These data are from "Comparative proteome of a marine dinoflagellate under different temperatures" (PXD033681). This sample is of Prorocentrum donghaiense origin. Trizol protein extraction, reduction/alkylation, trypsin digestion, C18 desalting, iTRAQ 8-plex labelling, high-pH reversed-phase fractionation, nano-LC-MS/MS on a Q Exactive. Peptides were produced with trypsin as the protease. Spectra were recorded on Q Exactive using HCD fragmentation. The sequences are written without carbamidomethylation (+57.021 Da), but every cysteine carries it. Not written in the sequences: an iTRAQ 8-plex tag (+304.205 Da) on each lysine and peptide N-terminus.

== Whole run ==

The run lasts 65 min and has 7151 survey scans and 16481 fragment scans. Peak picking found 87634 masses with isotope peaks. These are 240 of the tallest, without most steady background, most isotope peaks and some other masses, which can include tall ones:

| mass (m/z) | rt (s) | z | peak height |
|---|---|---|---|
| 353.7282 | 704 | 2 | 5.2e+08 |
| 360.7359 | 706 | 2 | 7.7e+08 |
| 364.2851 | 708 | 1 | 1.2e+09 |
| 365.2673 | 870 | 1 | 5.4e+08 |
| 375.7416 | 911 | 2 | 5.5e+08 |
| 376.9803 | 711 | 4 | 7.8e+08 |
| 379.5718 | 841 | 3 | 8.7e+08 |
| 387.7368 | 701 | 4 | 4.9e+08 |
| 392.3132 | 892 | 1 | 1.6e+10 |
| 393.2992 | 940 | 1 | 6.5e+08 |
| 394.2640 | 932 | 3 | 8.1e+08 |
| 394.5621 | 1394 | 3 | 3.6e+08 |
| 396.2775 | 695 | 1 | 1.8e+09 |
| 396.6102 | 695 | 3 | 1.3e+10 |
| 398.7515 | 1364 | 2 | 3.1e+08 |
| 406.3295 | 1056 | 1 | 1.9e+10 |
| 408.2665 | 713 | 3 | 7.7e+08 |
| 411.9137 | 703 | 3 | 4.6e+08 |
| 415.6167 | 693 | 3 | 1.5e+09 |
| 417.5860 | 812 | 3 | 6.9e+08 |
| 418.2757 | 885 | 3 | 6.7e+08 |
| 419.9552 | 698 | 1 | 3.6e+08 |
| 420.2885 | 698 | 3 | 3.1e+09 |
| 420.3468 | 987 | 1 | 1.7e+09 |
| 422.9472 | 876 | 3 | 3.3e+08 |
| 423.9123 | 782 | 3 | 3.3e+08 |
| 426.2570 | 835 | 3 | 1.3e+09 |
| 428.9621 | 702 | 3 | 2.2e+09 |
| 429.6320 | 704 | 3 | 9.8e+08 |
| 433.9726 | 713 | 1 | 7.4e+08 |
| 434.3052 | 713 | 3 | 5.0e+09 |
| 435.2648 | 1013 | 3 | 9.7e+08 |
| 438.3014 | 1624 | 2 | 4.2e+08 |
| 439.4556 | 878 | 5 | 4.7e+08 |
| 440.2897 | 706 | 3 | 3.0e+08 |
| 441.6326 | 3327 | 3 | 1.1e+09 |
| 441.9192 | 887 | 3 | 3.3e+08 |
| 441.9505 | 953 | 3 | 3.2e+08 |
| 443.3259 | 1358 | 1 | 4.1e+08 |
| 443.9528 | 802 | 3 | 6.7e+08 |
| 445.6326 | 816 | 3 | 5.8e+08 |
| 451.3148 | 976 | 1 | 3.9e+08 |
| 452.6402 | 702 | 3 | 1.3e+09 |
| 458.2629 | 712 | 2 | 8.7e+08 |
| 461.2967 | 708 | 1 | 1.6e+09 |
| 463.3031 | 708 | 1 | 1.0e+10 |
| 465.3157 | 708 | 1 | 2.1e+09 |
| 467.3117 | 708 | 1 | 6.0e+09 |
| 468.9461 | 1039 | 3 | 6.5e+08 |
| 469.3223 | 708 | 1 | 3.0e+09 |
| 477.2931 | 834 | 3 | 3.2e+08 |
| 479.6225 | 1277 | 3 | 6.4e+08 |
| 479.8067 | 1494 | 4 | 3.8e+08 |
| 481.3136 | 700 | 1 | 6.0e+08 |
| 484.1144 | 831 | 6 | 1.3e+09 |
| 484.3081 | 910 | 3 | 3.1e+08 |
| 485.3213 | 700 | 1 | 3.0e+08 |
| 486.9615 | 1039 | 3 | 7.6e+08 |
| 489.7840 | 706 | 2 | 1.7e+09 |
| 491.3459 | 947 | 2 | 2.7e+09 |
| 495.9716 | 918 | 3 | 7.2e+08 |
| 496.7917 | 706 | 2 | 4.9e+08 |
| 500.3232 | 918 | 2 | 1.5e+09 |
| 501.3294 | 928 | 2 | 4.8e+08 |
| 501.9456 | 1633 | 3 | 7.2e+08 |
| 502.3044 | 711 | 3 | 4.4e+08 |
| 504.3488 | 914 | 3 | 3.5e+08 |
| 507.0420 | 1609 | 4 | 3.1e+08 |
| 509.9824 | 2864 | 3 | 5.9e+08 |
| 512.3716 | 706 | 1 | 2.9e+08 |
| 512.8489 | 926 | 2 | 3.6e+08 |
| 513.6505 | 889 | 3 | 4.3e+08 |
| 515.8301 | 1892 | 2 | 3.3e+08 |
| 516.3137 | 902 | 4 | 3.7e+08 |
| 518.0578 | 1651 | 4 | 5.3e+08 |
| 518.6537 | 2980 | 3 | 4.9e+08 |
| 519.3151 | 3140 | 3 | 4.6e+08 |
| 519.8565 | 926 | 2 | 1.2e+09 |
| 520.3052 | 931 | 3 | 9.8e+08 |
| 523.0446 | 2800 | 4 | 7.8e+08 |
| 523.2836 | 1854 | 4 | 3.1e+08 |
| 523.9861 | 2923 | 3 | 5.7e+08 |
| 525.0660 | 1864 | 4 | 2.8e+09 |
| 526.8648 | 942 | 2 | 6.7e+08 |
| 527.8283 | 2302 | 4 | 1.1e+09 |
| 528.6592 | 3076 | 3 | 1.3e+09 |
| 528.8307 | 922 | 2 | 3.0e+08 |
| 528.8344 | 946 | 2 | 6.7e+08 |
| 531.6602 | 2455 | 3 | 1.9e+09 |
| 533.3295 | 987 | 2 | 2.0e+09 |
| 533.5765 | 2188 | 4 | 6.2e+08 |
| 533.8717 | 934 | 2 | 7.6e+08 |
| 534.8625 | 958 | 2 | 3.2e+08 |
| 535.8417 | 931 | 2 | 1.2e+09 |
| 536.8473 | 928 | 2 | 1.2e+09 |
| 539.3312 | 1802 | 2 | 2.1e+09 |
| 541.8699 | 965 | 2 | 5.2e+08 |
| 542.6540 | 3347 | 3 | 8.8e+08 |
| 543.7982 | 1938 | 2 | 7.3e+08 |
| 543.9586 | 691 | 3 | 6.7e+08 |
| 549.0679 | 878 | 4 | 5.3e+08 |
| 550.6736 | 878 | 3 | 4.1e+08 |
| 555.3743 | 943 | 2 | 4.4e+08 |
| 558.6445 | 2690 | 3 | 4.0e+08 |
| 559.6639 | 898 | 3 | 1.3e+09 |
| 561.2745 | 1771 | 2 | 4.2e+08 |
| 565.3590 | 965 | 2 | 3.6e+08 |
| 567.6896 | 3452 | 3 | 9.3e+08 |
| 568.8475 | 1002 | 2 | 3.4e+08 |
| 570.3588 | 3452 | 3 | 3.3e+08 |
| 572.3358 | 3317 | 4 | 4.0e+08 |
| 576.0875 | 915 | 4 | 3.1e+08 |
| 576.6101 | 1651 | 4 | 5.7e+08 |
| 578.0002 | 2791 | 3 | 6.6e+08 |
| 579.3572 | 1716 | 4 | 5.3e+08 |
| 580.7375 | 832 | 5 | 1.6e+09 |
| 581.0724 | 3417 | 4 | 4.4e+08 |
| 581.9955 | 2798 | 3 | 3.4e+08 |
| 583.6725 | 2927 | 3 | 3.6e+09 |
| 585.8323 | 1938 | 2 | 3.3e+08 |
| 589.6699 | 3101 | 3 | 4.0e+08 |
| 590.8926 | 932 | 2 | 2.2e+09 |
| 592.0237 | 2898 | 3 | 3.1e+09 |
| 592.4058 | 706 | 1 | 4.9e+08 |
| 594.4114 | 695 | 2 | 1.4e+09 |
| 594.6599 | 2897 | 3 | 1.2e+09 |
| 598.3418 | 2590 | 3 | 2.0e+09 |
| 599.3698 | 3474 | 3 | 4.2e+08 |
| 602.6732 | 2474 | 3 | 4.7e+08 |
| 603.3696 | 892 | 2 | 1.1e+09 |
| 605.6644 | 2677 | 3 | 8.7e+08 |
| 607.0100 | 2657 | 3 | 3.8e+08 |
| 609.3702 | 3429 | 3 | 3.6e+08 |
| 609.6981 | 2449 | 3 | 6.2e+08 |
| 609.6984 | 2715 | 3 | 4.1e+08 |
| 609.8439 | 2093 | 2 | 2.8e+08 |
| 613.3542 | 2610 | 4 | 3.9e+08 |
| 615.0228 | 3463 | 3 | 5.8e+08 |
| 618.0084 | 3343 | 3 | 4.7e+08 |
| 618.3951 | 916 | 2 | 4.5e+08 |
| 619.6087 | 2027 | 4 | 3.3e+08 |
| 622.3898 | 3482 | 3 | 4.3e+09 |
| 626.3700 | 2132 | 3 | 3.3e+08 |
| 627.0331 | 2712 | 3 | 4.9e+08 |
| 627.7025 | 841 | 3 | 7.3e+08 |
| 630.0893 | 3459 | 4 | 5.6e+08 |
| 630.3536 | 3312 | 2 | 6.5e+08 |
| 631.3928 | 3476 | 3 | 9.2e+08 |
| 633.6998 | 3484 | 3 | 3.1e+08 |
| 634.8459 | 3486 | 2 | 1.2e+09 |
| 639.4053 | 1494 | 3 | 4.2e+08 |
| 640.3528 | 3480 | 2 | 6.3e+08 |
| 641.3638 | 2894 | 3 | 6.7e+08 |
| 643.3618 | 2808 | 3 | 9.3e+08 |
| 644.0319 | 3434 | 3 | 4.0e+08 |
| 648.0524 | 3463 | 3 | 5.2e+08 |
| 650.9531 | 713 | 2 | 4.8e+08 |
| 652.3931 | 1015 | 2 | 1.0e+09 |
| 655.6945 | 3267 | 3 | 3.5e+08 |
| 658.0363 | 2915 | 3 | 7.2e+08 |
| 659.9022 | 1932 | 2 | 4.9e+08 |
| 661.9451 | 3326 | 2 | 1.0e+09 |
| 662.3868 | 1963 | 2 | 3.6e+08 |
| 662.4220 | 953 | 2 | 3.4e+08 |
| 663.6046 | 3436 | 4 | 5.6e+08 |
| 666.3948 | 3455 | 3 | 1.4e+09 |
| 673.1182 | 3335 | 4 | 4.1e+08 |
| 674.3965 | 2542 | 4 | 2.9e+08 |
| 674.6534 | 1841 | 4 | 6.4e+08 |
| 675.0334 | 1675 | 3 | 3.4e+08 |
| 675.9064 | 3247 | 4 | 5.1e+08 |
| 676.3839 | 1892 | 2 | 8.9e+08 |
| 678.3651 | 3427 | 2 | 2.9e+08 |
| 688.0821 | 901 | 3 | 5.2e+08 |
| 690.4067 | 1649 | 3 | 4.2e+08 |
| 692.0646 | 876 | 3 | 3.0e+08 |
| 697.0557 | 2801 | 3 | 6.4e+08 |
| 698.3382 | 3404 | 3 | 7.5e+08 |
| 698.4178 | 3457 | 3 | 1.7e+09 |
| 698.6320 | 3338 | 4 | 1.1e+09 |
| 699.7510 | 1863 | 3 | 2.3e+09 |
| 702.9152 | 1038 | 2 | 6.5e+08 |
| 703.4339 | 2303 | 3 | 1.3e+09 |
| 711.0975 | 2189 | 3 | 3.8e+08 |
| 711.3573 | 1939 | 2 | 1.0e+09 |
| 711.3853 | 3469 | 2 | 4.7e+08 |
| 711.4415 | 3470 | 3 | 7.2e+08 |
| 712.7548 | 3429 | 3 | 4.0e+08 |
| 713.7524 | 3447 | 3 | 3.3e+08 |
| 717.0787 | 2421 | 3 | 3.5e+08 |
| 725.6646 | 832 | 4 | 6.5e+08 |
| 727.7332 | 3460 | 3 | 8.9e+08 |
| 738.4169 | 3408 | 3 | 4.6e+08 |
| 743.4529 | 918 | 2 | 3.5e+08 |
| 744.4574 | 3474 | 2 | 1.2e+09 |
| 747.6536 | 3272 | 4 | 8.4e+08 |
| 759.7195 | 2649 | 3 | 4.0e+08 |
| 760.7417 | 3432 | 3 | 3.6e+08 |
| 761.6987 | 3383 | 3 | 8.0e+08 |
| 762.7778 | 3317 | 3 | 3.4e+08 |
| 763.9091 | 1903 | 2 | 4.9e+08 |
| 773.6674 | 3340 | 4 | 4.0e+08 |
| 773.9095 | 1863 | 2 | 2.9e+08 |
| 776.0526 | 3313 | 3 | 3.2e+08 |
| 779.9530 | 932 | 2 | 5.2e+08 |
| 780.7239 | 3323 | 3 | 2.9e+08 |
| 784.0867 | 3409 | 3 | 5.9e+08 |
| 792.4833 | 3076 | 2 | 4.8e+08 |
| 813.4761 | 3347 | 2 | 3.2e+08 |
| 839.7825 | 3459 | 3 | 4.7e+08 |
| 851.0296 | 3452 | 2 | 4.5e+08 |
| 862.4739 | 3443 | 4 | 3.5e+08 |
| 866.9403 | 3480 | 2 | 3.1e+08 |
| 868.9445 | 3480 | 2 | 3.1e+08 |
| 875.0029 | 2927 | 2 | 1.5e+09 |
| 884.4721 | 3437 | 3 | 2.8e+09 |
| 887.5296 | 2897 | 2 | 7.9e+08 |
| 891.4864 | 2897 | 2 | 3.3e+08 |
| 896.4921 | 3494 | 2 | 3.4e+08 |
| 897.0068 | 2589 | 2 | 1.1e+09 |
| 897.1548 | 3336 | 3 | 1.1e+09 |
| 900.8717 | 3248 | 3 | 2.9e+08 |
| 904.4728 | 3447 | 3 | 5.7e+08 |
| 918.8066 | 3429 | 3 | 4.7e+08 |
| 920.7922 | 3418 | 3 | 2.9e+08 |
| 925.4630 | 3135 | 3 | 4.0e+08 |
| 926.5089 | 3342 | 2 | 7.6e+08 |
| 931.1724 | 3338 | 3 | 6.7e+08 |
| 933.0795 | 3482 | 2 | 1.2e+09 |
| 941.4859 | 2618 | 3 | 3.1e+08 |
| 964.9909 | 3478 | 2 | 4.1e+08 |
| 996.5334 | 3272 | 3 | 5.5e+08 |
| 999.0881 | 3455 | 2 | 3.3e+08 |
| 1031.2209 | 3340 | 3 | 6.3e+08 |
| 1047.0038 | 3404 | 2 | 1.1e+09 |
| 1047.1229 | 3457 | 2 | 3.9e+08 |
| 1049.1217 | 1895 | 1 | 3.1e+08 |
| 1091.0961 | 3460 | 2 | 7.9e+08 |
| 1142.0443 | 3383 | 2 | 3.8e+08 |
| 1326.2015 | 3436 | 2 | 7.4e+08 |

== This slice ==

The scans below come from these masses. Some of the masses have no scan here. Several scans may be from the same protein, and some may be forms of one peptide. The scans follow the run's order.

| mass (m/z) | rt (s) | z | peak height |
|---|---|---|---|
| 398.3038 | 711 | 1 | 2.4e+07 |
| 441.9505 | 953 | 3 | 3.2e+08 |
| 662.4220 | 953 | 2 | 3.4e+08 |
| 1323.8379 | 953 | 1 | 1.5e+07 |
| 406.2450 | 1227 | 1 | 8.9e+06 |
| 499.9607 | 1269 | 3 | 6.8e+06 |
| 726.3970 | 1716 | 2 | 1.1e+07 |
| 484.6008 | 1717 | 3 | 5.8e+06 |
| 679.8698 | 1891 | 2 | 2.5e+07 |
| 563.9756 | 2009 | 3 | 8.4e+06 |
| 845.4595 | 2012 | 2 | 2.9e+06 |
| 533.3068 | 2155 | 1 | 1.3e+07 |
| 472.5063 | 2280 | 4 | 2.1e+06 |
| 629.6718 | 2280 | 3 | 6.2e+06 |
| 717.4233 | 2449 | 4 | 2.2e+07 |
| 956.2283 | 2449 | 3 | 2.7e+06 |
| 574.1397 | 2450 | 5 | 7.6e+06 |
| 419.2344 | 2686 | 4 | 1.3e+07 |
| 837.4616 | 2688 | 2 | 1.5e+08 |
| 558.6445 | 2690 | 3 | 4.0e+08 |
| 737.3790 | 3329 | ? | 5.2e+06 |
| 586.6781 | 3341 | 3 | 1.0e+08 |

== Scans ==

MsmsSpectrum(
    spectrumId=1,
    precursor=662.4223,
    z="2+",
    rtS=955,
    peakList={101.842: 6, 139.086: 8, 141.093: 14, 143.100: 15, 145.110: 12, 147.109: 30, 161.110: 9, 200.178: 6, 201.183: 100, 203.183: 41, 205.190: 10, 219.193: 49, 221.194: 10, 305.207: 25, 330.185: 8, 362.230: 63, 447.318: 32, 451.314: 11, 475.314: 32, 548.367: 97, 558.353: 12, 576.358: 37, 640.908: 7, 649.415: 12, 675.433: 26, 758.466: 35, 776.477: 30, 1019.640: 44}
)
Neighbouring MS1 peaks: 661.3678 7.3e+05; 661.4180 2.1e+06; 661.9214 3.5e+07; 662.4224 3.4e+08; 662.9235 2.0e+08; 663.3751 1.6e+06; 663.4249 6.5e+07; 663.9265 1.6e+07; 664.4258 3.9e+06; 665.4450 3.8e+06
Peak assignments:
y(1) +K	451.314
y(2) +P	548.367
y(3) +T	649.415
b(1) +G	362.230
b(2) +L	475.314
b(3) +T	576.358
b(4) +V	675.433
b(5) +T	776.477
b(3)-H2O	558.353
b(5)-H2O	758.466
a(2)	447.318
Call: GLTVTPK
P(correct): 0.99

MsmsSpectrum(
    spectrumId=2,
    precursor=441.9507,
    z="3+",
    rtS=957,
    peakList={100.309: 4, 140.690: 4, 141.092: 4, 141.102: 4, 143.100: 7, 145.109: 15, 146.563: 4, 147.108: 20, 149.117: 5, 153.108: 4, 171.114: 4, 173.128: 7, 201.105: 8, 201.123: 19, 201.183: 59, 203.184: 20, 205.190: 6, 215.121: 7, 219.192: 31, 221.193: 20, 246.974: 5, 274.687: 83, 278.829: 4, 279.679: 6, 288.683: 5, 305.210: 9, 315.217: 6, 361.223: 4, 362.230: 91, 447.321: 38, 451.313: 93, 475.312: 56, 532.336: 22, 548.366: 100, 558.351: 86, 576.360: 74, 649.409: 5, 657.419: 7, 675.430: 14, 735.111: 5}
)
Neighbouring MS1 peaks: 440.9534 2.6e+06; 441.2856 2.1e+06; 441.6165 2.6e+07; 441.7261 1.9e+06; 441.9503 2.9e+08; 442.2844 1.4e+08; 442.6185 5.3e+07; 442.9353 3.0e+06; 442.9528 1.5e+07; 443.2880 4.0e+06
The same neutral mass as scan 1, in a different charge state and at about the same time. Shared peaks include that scan's b(1), b(2), b(3), b(4), y(1), y(2) and y(3).
Peak assignments:
y(1) +K	451.313
y(2) +P	548.366
y(2)++	274.687
y(3) +T	649.409
b(1) +G	362.230
b(2) +L	475.312
b(3) +T	576.360
b(4) +V	675.430
b(3)-H2O	558.351
b(4)-H2O	657.419
a(2)	447.321
internal TV-CO	173.128
internal TV	201.123
cleaved tag	305.210
Call: GLTVTPK
P(correct): 0.99

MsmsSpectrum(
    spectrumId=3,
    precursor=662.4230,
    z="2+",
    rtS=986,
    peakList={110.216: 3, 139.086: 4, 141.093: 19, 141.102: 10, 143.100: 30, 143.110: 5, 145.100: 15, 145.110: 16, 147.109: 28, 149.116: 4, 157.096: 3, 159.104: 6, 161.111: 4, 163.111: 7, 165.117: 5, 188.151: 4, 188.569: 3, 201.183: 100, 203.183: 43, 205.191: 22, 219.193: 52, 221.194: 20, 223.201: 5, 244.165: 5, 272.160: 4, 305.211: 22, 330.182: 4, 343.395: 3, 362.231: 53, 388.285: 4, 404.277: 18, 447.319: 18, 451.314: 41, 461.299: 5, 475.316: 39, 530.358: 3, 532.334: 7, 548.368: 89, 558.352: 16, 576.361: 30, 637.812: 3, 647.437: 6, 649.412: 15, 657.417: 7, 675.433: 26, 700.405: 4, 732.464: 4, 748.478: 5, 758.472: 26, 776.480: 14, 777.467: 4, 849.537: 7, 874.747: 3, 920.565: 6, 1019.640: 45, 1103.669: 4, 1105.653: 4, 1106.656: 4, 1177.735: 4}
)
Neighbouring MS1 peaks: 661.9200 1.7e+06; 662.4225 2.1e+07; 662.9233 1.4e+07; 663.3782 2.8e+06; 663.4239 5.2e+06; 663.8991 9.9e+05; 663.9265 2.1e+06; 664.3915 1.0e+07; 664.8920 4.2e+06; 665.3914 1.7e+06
Same neutral mass as scan 2, at another charge and at about the same time. Recurring here: that scan's b(1), b(2), b(3), b(4), y(1), y(2) and y(3).
Peak assignments:
y(1) +K	451.314
y(2) +P	548.368
y(3) +T	649.412
y(4) +V	748.478
y(5) +T	849.537
b(1) +G	362.231
b(2) +L	475.316
b(3) +T	576.361
b(4) +V	675.433
b(5) +T	776.480
y(2)-H2O	530.358
b(3)-H2O	558.352
b(4)-H2O	657.417
b(5)-H2O	758.472
a(2)	447.319
a(4)	647.437
cleaved tag	305.211
Call: GLTVTPK
P(correct): 0.99

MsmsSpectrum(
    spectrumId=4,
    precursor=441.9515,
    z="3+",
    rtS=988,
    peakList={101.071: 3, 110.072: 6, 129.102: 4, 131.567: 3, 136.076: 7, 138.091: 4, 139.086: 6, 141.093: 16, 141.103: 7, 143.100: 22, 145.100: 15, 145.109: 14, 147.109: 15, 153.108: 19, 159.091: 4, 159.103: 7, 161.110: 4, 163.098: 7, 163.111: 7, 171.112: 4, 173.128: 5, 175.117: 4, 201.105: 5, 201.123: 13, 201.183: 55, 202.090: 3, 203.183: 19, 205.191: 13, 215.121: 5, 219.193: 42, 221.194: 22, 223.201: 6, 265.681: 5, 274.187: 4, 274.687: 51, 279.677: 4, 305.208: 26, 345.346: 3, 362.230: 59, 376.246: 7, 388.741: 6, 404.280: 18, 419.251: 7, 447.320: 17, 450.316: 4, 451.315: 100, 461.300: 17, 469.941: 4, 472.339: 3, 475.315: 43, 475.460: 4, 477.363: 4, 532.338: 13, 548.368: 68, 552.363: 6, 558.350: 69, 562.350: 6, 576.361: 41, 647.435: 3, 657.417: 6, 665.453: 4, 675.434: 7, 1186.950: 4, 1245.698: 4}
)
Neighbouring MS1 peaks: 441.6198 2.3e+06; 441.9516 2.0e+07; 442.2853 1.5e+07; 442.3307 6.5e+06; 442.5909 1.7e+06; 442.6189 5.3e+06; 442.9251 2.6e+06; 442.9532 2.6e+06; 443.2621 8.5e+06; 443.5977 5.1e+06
The same neutral mass as scan 3, in a different charge state and at about the same time. Recurring here: scan 3's b(1), b(2), b(3), b(4), y(1) and y(2).
Peak assignments:
y(1) +K	451.315
y(2) +P	548.368
y(2)++	274.687
b(1) +G	362.230
b(2) +L	475.315
b(3) +T	576.361
b(4) +V	675.434
b(3)-H2O	558.350
b(4)-H2O	657.417
a(2)	447.320
a(4)	647.435
internal TV-CO	173.128
internal TV	201.123
cleaved tag	305.208
Call: GLTVTPK
P(correct): 0.98

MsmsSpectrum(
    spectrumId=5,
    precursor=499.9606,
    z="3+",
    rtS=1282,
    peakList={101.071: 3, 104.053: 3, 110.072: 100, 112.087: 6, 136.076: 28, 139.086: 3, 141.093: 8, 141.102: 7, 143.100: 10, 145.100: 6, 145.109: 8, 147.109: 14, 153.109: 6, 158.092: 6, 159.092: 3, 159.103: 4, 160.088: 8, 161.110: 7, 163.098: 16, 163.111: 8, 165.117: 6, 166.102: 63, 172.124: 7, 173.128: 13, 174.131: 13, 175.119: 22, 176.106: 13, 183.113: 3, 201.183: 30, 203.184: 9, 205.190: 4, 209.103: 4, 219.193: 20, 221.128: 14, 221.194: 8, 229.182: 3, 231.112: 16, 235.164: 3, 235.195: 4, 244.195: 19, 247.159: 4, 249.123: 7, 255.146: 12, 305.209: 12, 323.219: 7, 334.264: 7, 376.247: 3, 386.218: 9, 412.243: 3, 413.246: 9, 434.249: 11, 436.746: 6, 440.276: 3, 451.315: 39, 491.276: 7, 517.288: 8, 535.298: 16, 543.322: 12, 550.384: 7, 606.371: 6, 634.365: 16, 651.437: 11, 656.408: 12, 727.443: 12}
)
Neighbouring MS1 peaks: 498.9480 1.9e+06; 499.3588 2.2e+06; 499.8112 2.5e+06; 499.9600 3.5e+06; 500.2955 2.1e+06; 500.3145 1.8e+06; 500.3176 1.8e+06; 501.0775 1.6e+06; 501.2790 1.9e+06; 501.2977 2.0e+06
Peak assignments:
y(1) +R	175.119
y(5)	543.322
y(6) +I	656.408
y(7) +A	727.443
b(1) +E	434.249
b(2) +T	535.298
b(3) +V	634.365
b(4)++ +H	386.218
y(1)-NH3	158.092
y(2)-NH3	255.146
b(2)-H2O	517.288
a(3)	606.371
H immonium	110.072
R-NH3 immonium	112.087
cleaved tag	305.209
Call: ETVHAIGTLPR
P(correct): 0.99

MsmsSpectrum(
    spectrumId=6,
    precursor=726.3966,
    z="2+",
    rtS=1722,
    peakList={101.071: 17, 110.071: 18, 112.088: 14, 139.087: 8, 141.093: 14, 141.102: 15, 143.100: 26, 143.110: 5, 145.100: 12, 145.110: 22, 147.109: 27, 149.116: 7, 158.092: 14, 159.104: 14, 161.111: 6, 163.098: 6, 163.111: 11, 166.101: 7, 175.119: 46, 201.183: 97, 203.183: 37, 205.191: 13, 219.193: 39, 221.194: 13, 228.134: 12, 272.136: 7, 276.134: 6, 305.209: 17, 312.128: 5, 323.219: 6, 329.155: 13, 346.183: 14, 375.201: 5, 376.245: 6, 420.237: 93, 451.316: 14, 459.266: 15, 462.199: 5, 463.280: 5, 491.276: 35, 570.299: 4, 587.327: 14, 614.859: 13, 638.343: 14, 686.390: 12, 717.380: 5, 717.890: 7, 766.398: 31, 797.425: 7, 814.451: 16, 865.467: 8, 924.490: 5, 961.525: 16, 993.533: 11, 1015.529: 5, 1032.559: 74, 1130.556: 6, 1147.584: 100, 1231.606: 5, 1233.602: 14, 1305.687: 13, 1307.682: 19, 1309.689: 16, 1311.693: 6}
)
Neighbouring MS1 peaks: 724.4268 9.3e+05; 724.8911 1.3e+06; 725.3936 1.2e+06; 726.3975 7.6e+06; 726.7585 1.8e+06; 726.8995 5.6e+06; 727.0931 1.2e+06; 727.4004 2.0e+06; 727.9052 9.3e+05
Peak assignments:
y(1) +R	175.119
y(3) +GN	346.183
y(4) +I	459.266
y(5) +Q	587.327
y(6) +V	686.390
y(7) +Q	814.451
y(8) +F	961.525
y(9) +A	1032.559
b(1) +D	420.237
b(2) +A	491.276
b(3) +F	638.343
b(4) +Q	766.398
b(5) +V	865.467
b(6) +Q	993.533
y(1)-NH3	158.092
y(2)-NH3	272.136
y(3)-NH3	329.155
y(5)-NH3	570.299
y(7)-NH3	797.425
y(9)-NH3	1015.529
a(2)	463.280
precursor-NH3++	717.890
internal FQV	375.201
Q immonium	101.071
R-NH3 immonium	112.088
Call: DAFQVQIGNR
P(correct): 0.99

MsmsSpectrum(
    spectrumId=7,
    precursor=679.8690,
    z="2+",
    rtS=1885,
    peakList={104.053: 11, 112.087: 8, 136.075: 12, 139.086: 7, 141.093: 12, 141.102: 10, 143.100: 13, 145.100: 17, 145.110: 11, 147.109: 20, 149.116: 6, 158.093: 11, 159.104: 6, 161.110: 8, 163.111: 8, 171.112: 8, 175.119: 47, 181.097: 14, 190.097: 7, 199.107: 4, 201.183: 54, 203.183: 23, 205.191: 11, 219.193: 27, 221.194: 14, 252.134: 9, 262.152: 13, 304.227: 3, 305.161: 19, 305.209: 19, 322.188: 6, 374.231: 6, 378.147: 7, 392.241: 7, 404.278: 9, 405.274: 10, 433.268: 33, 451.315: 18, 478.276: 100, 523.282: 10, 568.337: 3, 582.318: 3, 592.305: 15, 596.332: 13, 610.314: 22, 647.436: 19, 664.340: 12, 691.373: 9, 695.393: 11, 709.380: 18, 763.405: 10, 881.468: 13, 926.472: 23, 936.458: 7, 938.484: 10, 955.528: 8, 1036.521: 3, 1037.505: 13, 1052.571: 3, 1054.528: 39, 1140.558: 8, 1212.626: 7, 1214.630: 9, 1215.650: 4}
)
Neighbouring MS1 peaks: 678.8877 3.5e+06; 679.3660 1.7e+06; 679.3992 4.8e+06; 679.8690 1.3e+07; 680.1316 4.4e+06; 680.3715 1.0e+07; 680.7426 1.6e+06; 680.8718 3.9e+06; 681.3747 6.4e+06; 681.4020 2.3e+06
Peak assignments:
y(1) +R	175.119
y(2) +F	322.188
y(4) +GV	478.276
y(6) +AD	664.340
y(7) +V	763.405
y(8) +Y	926.472
b(1) +Q	433.268
b(2) +Y	596.332
b(3) +V	695.393
b(5) +AD	881.468
b(6) +G	938.484
y(1)-NH3	158.093
y(2)-NH3	305.161
a(1)	405.274
a(2)	568.337
R-NH3 immonium	112.087
Y immonium	136.075
Call: QYVADGVFR
P(correct): 0.99

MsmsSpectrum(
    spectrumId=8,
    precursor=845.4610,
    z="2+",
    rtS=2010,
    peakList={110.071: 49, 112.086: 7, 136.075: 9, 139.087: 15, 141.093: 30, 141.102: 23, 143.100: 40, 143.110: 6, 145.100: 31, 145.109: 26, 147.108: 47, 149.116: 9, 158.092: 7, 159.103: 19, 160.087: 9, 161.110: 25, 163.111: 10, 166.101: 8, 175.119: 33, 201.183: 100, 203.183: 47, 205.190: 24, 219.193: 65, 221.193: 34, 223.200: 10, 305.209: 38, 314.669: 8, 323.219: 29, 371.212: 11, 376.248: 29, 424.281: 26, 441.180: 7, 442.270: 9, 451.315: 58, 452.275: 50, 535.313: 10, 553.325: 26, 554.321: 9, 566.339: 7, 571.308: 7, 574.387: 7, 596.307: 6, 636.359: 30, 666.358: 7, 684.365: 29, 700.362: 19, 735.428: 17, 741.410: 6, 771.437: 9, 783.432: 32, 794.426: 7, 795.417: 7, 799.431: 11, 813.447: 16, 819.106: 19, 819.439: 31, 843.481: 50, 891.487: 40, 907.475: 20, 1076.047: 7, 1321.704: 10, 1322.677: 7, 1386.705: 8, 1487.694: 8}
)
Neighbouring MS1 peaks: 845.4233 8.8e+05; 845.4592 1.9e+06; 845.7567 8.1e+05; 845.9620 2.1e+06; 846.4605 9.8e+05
Peak assignments:
y(1) +K	451.315
y(2) +D	566.339
y(4) +PM	794.426
y(5) +P	891.487
b(1) +F	452.275
b(2) +T	553.325
b(3) +M[Oxidation]	700.362
b(4) +V	799.431
b(2)-H2O	535.313
b(3)-CH4SO	636.359
b(4)-CH4SO	735.428
a(1)	424.281
a(4)	771.437
cleaved tag	305.209
Call: FTM[Oxidation]VPPMDK
P(correct): 0.60
Lower-ranked matches: FTMVPPM[Oxidation]DK [0.35]
The peaks do not settle the modification site.

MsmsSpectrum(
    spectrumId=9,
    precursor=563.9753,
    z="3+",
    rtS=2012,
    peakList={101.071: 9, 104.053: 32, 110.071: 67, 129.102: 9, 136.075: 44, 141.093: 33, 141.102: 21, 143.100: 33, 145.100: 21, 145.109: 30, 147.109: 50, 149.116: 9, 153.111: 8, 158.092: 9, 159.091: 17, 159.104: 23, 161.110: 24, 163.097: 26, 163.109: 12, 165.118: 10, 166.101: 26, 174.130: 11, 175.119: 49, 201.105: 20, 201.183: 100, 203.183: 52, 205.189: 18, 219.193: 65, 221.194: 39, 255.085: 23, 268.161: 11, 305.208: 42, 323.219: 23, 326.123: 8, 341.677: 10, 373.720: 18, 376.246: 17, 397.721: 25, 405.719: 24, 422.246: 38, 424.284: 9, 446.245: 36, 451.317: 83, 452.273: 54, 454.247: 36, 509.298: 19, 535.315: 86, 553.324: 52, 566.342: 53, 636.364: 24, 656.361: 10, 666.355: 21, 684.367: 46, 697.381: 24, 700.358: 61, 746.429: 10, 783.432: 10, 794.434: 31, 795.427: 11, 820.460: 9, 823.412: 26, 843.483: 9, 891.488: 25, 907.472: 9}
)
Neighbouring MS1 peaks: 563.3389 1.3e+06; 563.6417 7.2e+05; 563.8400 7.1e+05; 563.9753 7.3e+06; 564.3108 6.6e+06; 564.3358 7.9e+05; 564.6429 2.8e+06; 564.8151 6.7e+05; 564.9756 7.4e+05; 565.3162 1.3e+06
Peak assignments:
y(1) +K	451.317
y(2) +D	566.342
y(3) +M	697.381
y(4) +P	794.434
y(4)++	397.721
y(5) +P	891.488
y(5)++	446.245
b(1) +F	452.273
b(2) +T	553.324
b(3) +M[Oxidation]	700.358
b(2)-H2O	535.315
b(3)-CH4SO	636.364
a(1)	424.284
M immonium	104.053
cleaved tag	305.208
Call: FTM[Oxidation]VPPMDK
P(correct): 0.70
Lower-ranked matches: FTMVP[Oxidation]PMDK [0.15]; FTMVPPM[Oxidation]DK [0.10]
The peaks do not settle the modification site.

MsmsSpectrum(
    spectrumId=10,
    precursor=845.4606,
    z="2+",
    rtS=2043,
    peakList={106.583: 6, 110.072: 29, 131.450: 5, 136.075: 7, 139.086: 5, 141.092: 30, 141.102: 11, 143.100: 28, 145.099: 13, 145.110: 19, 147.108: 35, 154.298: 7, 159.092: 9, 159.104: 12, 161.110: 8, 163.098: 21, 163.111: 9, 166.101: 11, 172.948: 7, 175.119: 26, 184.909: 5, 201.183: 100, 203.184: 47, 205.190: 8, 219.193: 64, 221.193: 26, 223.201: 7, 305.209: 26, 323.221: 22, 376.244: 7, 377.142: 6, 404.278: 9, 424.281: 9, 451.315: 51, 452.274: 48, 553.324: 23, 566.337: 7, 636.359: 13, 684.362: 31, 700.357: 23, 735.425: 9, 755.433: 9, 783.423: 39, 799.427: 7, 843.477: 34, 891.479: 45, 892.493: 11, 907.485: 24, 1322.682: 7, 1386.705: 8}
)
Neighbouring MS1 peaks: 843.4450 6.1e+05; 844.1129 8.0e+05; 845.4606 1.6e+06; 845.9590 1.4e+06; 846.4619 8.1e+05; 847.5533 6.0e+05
Peak assignments:
y(1) +K	451.315
y(2) +D	566.337
y(5) +PPM[Oxidation]	907.485
b(1) +F	452.274
b(2) +T	553.324
b(3) +M	684.362
b(4) +V	783.423
y(5)-CH4SO	843.477
a(1)	424.281
a(4)	755.433
cleaved tag	305.209
Call: FTMVPPM[Oxidation]DK
P(correct): 0.50
Lower-ranked matches: FTM[Oxidation]VPPMDK [0.45]
The peaks do not settle the modification site.

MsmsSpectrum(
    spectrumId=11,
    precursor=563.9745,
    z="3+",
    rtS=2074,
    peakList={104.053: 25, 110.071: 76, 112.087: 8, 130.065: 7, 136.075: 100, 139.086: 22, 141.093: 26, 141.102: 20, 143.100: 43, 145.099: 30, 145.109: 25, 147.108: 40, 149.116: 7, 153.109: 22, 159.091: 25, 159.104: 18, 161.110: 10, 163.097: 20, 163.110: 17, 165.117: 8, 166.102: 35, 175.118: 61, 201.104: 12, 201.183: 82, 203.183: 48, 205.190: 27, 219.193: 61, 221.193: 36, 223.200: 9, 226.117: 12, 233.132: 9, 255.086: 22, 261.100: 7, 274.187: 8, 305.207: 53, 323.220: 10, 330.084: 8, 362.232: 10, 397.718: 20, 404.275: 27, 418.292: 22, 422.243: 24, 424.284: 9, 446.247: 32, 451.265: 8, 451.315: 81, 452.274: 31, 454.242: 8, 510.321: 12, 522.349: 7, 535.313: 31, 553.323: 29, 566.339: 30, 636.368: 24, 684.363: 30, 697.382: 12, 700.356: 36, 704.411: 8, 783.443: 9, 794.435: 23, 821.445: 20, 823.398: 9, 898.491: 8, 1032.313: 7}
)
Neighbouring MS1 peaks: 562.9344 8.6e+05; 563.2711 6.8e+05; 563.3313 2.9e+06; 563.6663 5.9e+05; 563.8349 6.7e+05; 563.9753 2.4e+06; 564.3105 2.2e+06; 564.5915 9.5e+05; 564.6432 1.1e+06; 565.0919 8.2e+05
Peak assignments:
y(1) +K	451.315
y(2) +D	566.339
y(3) +M	697.382
y(4) +P	794.435
y(4)++	397.718
y(5)++ +P	446.247
b(1) +F	452.274
b(2) +T	553.323
b(3) +M[Oxidation]	700.356
b(2)-H2O	535.313
a(1)	424.284
M immonium	104.053
cleaved tag	305.207
Call: FTM[Oxidation]VPPMDK
P(correct): 0.98

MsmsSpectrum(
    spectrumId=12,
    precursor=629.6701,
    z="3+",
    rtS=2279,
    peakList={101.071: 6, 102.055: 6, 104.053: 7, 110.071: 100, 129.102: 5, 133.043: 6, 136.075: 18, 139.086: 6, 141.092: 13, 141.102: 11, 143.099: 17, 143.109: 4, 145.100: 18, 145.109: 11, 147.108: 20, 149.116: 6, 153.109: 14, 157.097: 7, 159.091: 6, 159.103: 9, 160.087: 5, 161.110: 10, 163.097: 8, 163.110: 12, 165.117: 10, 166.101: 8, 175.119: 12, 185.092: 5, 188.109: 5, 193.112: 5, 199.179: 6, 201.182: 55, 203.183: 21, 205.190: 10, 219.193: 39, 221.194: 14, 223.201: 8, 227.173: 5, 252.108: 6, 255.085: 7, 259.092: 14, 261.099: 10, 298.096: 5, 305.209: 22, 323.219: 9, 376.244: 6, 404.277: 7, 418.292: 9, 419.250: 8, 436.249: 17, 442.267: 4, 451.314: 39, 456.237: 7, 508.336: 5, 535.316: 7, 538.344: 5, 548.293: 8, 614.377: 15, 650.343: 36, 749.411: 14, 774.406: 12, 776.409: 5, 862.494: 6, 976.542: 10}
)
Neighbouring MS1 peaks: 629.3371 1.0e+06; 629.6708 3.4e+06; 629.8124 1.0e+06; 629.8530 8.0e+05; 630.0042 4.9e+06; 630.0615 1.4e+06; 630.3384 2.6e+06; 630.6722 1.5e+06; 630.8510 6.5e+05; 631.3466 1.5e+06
Peak assignments:
y(1) +K	451.314
y(2) +Y	614.377
y(3) +C	774.406
y(4)++ +H	456.237
b(1) +M	436.249
b(2) +V	535.316
b(3) +D	650.343
b(4) +V	749.411
b(5) +L	862.494
b(6) +N	976.542
b(7)-H2O++	548.293
M immonium	104.053
H immonium	110.071
C(cam) immonium	133.043
Y immonium	136.075
cleaved tag	305.209
Call: MVDVLNHCYK
P(correct): 0.99

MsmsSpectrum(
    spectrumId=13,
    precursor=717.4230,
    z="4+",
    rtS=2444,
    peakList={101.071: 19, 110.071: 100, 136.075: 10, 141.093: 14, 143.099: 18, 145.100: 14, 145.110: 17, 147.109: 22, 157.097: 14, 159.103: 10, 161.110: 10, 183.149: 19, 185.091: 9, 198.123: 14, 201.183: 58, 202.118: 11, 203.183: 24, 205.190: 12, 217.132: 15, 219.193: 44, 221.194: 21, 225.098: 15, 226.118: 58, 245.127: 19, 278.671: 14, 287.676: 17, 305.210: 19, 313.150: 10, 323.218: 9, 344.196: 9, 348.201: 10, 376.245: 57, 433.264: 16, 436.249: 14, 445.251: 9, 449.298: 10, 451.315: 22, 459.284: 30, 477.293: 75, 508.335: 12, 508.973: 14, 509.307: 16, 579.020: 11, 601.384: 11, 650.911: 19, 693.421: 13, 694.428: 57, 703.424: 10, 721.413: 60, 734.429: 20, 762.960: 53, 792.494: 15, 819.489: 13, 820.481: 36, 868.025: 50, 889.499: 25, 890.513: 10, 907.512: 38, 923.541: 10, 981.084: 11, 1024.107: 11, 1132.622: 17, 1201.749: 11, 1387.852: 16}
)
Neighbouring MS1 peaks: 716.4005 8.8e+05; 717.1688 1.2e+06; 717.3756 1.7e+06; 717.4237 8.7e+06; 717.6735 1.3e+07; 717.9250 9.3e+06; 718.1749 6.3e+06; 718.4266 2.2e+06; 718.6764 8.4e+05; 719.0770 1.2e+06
Peak assignments:
y(1) +K	451.315
y(2) +G	508.335
y(4) +PE	734.429
y(8)	1201.749
y(9)++ +V	650.911
y(10) +S	1387.852
y(10)++	694.428
y(11)++ +H	762.960
y(11)+++	508.973
y(13)++ +PI	868.025
y(13)+++	579.020
b(1) +A	376.245
b(2) +T	477.293
b(4) +PF	721.413
b(5) +V	820.481
b(6) +S	907.512
b(8) +PQ	1132.622
y(14)-NH3++	923.541
b(2)-H2O	459.284
b(6)-H2O	889.499
a(2)	449.298
a(4)	693.421
internal SP-CO	157.097
internal SP	185.091
internal PQ-CO	198.123
internal PF-CO	217.132
internal HS	225.098
internal PQ	226.118
internal PF	245.127
internal SPQ	313.150
internal PFV	344.196
internal PIH	348.201
internal PQPI	436.249
Q immonium	101.071
H immonium	110.071
cleaved tag	305.210
y(11)+++ isotope	509.307
Call: ATPFVSPQPIHSVVIVRPEGK
P(correct): 0.99

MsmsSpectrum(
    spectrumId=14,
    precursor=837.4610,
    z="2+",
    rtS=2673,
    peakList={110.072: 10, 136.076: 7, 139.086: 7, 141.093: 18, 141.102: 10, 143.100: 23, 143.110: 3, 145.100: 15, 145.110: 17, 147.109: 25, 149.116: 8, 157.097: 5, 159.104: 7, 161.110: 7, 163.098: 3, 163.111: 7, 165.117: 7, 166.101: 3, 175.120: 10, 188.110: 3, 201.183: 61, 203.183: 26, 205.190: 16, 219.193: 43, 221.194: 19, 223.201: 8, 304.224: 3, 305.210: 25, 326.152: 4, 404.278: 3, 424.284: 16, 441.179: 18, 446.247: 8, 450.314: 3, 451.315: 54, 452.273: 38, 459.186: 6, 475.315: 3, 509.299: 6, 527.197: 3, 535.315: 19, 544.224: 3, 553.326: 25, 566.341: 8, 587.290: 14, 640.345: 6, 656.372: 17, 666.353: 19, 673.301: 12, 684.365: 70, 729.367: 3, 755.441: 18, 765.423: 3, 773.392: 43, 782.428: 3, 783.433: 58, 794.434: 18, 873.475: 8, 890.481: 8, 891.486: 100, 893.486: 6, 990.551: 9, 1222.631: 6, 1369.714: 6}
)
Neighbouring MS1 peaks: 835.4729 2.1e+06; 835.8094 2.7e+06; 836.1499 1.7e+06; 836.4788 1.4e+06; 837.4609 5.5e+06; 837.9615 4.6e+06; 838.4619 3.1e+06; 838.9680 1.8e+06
Relative to scan 11, the neutral mass is about 15.99 Da lighter. The peaks in common include that scan's b(1), b(2), y(1), y(2), y(4) and y(5)++. Moved by the same mass: that scan's b(3) to 684.365.
Peak assignments:
y(1) +K	451.315
y(2) +D	566.341
y(4) +PM	794.434
y(5) +P	891.486
y(5)++	446.247
y(6) +V	990.551
y(8) +TM	1222.631
b(1) +F	452.273
b(2) +T	553.326
b(3) +M	684.365
b(4) +V	783.433
y(5)-H2O	873.475
b(2)-H2O	535.315
b(3)-H2O	666.353
b(4)-H2O	765.423
a(1)	424.284
a(3)	656.372
a(4)	755.441
internal PPM	326.152
internal PPMD	441.179
cleaved tag	305.210
Call: FTMVPPMDK
P(correct): 0.99

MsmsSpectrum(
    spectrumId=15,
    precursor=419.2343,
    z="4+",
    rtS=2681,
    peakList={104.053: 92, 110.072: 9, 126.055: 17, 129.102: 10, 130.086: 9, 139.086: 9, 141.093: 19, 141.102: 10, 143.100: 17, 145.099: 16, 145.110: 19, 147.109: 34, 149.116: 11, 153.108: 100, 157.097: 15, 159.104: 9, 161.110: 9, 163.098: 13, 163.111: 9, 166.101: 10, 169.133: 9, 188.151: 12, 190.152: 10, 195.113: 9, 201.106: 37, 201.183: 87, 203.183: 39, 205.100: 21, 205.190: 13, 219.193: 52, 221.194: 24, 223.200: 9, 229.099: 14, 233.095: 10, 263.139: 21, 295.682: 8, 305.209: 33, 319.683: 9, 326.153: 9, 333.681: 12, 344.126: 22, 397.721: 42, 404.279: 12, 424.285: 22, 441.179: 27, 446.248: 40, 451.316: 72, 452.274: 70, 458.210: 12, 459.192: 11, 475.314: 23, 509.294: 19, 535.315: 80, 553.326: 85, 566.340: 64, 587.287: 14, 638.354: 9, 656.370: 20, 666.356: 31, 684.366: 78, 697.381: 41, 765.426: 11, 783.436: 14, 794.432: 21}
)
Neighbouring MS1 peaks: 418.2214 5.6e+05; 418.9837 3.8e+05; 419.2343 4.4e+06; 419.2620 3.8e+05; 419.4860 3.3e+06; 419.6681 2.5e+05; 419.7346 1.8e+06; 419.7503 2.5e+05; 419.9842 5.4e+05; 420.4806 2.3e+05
Same neutral mass as scan 14, at another charge and at about the same time. The peaks in common include scan 14's b(1), b(2), b(3), b(4), y(1), y(2), y(4) and y(5)++.
Peak assignments:
y(1) +K	451.316
y(2) +D	566.340
y(3) +M	697.381
y(4) +P	794.432
y(4)++	397.721
y(5)++ +P	446.248
b(1) +F	452.274
b(2) +T	553.326
b(3) +M	684.366
b(4) +V	783.436
b(2)-H2O	535.315
b(3)-H2O	666.356
b(4)-H2O	765.426
a(1)	424.285
a(3)	656.370
internal PP	195.113
internal PM-CO	201.106
internal TM-CO	205.100
internal PM	229.099
internal TM	233.095
internal PPM	326.153
internal PMD	344.126
internal PPMD	441.179
M immonium	104.053
cleaved tag	305.209
Call: FTMVPPMDK
P(correct): 0.99

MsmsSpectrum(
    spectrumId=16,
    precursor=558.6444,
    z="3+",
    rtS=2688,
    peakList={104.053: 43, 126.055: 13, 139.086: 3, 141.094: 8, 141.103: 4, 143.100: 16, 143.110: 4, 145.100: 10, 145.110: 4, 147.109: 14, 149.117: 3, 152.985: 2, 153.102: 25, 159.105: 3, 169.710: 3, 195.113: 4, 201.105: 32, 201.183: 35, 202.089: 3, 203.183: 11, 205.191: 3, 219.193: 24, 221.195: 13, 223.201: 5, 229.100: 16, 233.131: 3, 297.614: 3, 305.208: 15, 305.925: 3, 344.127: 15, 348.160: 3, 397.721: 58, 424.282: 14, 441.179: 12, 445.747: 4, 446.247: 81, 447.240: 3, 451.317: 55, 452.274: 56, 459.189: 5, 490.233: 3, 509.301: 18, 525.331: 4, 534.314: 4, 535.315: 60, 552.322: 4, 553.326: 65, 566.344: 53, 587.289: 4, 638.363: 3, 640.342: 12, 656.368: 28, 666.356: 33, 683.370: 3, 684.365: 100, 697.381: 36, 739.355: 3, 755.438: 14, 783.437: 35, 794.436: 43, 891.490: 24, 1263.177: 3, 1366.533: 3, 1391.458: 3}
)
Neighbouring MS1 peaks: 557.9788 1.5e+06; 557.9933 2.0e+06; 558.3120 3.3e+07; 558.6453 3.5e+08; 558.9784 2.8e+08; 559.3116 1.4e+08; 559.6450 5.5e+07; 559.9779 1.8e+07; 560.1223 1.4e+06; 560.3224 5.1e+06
The same neutral mass as scan 15, in a different charge state and at about the same time. Recurring here: scan 15's b(3), b(4), y(1), y(2), y(3), y(4), y(4)++ and y(5)++.
Peak assignments:
y(1) +K	451.317
y(2) +D	566.344
y(3) +M	697.381
y(4) +P	794.436
y(4)++	397.721
y(5) +P	891.490
y(5)++	446.247
b(1) +F	452.274
b(2) +T	553.326
b(3) +M	684.365
b(4) +V	783.437
b(2)-H2O	535.315
b(3)-H2O	666.356
a(1)	424.282
a(2)	525.331
a(3)	656.368
a(4)	755.438
internal PP	195.113
internal PM-CO	201.105
internal PM	229.100
internal PMD	344.127
internal PPMD	441.179
M immonium	104.053
Call: FTMVPPMDK
P(correct): 0.99

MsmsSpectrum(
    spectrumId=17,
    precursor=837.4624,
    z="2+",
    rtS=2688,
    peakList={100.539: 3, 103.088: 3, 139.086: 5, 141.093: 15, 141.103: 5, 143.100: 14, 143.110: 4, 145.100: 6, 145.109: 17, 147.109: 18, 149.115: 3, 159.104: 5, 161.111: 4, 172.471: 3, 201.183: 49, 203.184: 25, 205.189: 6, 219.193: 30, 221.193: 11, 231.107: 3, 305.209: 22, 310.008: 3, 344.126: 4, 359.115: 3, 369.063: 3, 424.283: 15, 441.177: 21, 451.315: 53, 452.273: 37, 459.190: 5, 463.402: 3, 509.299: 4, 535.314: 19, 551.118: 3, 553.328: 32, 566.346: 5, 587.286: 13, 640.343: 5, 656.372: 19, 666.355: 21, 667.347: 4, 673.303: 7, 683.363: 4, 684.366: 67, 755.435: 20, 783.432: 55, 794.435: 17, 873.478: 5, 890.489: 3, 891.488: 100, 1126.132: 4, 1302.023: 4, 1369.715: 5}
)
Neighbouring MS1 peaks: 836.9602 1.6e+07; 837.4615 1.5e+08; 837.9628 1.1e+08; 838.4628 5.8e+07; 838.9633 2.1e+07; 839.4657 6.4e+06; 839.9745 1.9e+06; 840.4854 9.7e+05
The same neutral mass as scan 16, in a different charge state and at about the same time. The peaks in common include scan 16's b(1), b(2), b(3), b(4), y(1), y(2), y(4) and y(5).
Peak assignments:
y(1) +K	451.315
y(2) +D	566.346
y(4) +PM	794.435
y(5) +P	891.488
b(1) +F	452.273
b(2) +T	553.328
b(3) +M	684.366
b(4) +V	783.432
y(5)-H2O	873.478
b(2)-H2O	535.314
b(3)-H2O	666.355
a(1)	424.283
a(3)	656.372
a(4)	755.435
internal PMD	344.126
internal PPMD	441.177
cleaved tag	305.209
Call: FTMVPPMDK
P(correct): 0.99

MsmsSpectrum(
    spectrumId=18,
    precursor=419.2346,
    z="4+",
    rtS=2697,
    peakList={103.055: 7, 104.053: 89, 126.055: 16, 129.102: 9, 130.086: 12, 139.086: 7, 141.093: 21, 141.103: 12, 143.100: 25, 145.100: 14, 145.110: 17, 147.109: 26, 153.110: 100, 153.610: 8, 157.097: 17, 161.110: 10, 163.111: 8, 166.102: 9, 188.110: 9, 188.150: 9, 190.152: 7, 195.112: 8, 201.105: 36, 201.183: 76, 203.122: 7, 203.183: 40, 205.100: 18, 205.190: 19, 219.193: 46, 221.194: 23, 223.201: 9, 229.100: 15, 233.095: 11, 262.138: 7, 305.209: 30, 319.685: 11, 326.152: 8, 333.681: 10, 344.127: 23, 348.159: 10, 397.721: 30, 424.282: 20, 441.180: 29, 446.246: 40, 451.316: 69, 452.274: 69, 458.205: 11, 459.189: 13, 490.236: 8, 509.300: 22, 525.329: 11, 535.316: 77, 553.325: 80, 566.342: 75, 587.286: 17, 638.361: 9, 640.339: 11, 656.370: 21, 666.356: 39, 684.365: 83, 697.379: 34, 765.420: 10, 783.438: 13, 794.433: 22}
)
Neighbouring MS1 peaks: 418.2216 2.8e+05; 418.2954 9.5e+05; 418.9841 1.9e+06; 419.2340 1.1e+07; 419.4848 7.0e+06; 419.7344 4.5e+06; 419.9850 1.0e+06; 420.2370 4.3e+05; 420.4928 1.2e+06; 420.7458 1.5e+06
Same neutral mass as scan 17, at another charge and at about the same time. The peaks in common include that scan's b(1), b(2), b(3), b(4), y(1), y(2) and y(4).
Peak assignments:
y(1) +K	451.316
y(2) +D	566.342
y(3) +M	697.379
y(4) +P	794.433
y(4)++	397.721
y(5)++ +P	446.246
b(1) +F	452.274
b(2) +T	553.325
b(3) +M	684.365
b(4) +V	783.438
b(2)-H2O	535.316
b(3)-H2O	666.356
b(4)-H2O	765.420
a(1)	424.282
a(2)	525.329
a(3)	656.370
internal PP	195.112
internal PM-CO	201.105
internal TM-CO	205.100
internal PM	229.100
internal TM	233.095
internal PPM	326.152
internal PMD	344.127
internal PPMD	441.180
M immonium	104.053
cleaved tag	305.209
Call: FTMVPPMDK
P(correct): 0.99

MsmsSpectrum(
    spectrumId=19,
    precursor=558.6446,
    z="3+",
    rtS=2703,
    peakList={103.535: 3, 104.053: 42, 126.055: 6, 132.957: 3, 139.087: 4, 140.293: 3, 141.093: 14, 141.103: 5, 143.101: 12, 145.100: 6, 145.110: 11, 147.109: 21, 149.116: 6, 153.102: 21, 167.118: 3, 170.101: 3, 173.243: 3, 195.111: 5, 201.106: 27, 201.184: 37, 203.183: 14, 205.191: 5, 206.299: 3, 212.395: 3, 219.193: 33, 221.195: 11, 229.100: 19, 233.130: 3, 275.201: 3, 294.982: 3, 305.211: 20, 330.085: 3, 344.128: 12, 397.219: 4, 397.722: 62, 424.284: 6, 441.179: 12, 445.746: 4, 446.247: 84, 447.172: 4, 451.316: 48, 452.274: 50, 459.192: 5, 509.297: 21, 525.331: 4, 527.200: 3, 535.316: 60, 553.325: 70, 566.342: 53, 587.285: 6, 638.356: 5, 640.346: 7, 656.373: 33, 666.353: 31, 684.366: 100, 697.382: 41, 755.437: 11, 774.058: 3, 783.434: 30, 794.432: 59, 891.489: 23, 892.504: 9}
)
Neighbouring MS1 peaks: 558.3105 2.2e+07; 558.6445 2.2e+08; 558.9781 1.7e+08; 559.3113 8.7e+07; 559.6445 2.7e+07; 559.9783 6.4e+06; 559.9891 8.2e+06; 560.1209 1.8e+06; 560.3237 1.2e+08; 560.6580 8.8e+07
Same precursor as scan 16 and at about the same time. Shared peaks include that scan's b(4), y(1), y(2), y(3), y(4), y(4)++, y(5) and y(5)++.
Peak assignments:
y(1) +K	451.316
y(2) +D	566.342
y(3) +M	697.382
y(4) +P	794.432
y(4)++	397.722
y(5) +P	891.489
y(5)++	446.247
b(1) +F	452.274
b(2) +T	553.325
b(3) +M	684.366
b(4) +V	783.434
b(2)-H2O	535.316
b(3)-H2O	666.353
a(1)	424.284
a(2)	525.331
a(3)	656.373
a(4)	755.437
internal PP-CO	167.118
internal PP	195.111
internal PM-CO	201.106
internal PM	229.100
internal PMD	344.128
internal PPMD	441.179
M immonium	104.053
cleaved tag	305.211
Call: FTMVPPMDK
P(correct): 0.99

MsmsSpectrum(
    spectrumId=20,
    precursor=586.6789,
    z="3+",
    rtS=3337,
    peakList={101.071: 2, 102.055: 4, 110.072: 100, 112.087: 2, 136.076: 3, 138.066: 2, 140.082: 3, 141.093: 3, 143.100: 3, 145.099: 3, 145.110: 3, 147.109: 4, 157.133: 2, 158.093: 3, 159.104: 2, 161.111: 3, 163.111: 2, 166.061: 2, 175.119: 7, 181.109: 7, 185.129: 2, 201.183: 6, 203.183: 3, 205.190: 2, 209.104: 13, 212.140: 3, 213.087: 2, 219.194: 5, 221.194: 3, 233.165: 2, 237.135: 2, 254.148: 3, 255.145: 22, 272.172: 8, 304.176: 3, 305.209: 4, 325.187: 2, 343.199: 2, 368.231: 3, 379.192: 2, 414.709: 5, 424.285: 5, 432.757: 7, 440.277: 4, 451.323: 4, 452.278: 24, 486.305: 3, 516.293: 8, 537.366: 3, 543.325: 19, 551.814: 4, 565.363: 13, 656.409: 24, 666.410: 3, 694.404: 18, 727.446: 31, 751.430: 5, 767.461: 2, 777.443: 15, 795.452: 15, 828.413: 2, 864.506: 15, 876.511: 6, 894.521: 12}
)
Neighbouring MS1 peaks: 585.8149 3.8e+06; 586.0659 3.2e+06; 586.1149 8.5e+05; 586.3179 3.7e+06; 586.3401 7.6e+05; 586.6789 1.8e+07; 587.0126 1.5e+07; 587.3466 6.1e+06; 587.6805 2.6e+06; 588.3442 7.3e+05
Compared with scan 5, the neutral mass is about 260.15 Da heavier. Shared peaks include that scan's y(1), y(5), y(6) and y(7). Shifted by that mass, divided by the ion's charge: scan 5's b(1) to 694.404 (b(3) here), b(2) to 795.452 (b(4) here), b(3) to 894.521 (b(5) here), b(4)++ to 516.293 (b(6)++ here).
Peak assignments:
y(1) +R	175.119
y(2) +P	272.172
y(4) +TL	486.305
y(5) +G	543.325
y(6) +I	656.409
y(7) +A	727.446
y(8) +H	864.506
y(8)++	432.757
b(1) +F	452.278
b(2) +L	565.363
b(3) +E	694.404
b(4) +T	795.452
b(5) +V	894.521
b(6)++ +H	516.293
b(7)++ +A	551.814
y(1)-NH3	158.093
y(2)-NH3	255.145
y(3)-NH3	368.231
b(4)-H2O	777.443
b(5)-H2O	876.511
a(1)	424.285
a(2)	537.366
a(3)	666.410
a(4)	767.461
internal AI-CO	157.133
internal HA-CO	181.109
internal AI	185.129
internal HA	209.104
internal VH	237.135
internal AIGT	343.199
E immonium	102.055
H immonium	110.072
R-NH3 immonium	112.087
Call: FLETVHAIGTLPR
P(correct): 0.99

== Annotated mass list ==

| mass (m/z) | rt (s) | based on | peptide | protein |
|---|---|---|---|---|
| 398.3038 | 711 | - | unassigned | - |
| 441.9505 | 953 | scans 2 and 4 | GLTVTPK | DUF1015 domain-containing protein (A0ABN9S343) |
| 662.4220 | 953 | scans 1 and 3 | GLTVTPK | DUF1015 domain-containing protein (A0ABN9S343) |
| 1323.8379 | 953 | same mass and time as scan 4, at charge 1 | GLTVTPK | DUF1015 domain-containing protein (A0ABN9S343) |
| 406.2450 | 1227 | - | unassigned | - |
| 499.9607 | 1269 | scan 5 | ETVHAIGTLPR | DUF1015 domain-containing protein (A0ABN9S343) |
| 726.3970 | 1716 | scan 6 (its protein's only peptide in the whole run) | DAFQVQIGNR | RNA helicase (A0ABN9SZB0) (rests on one peptide) |
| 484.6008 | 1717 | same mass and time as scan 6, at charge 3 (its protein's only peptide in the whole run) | DAFQVQIGNR | RNA helicase (A0ABN9SZB0) (rests on one peptide) |
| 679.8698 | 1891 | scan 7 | QYVADGVFR | DUF1015 domain-containing protein (A0ABN9S343) |
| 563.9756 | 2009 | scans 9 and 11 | FTM[Oxidation]VPPMDK | DUF1015 domain-containing protein (A0ABN9S343) |
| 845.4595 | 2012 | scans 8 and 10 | FTM[Oxidation]VPPMDK (site uncertain) | DUF1015 domain-containing protein (A0ABN9S343) |
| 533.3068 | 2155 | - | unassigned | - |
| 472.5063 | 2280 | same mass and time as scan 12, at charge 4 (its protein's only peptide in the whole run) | MVDVLNHCYK | GDP-L-fucose synthase (A0ABN9Y4F7) (rests on one peptide) |
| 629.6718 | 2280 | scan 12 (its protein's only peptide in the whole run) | MVDVLNHCYK | GDP-L-fucose synthase (A0ABN9Y4F7) (rests on one peptide) |
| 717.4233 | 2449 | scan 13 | ATPFVSPQPIHSVVIVRPEGK | DUF1015 domain-containing protein (A0ABN9S343) |
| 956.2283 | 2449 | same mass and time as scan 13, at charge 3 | ATPFVSPQPIHSVVIVRPEGK | DUF1015 domain-containing protein (A0ABN9S343) |
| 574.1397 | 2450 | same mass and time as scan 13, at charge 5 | ATPFVSPQPIHSVVIVRPEGK | DUF1015 domain-containing protein (A0ABN9S343) |
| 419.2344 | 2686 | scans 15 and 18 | FTMVPPMDK | DUF1015 domain-containing protein (A0ABN9S343) |
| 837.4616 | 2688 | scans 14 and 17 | FTMVPPMDK | DUF1015 domain-containing protein (A0ABN9S343) |
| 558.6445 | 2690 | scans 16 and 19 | FTMVPPMDK | DUF1015 domain-containing protein (A0ABN9S343) |
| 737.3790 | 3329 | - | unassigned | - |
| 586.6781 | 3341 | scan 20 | FLETVHAIGTLPR | DUF1015 domain-containing protein (A0ABN9S343) |

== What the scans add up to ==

- Scans 1, 2, 3, 4, 5, 7, 8, 9, 10, 11, 13, 14, 15, 16, 17, 18, 19 and 20: 6 peptides of DUF1015 domain-containing protein (PCOR1329_LOCUS25043, A0ABN9S343, Prorocentrum cordatum). These scans cover residues 98-106, 214-220, 326-355 and 408-420 of its 442 residues.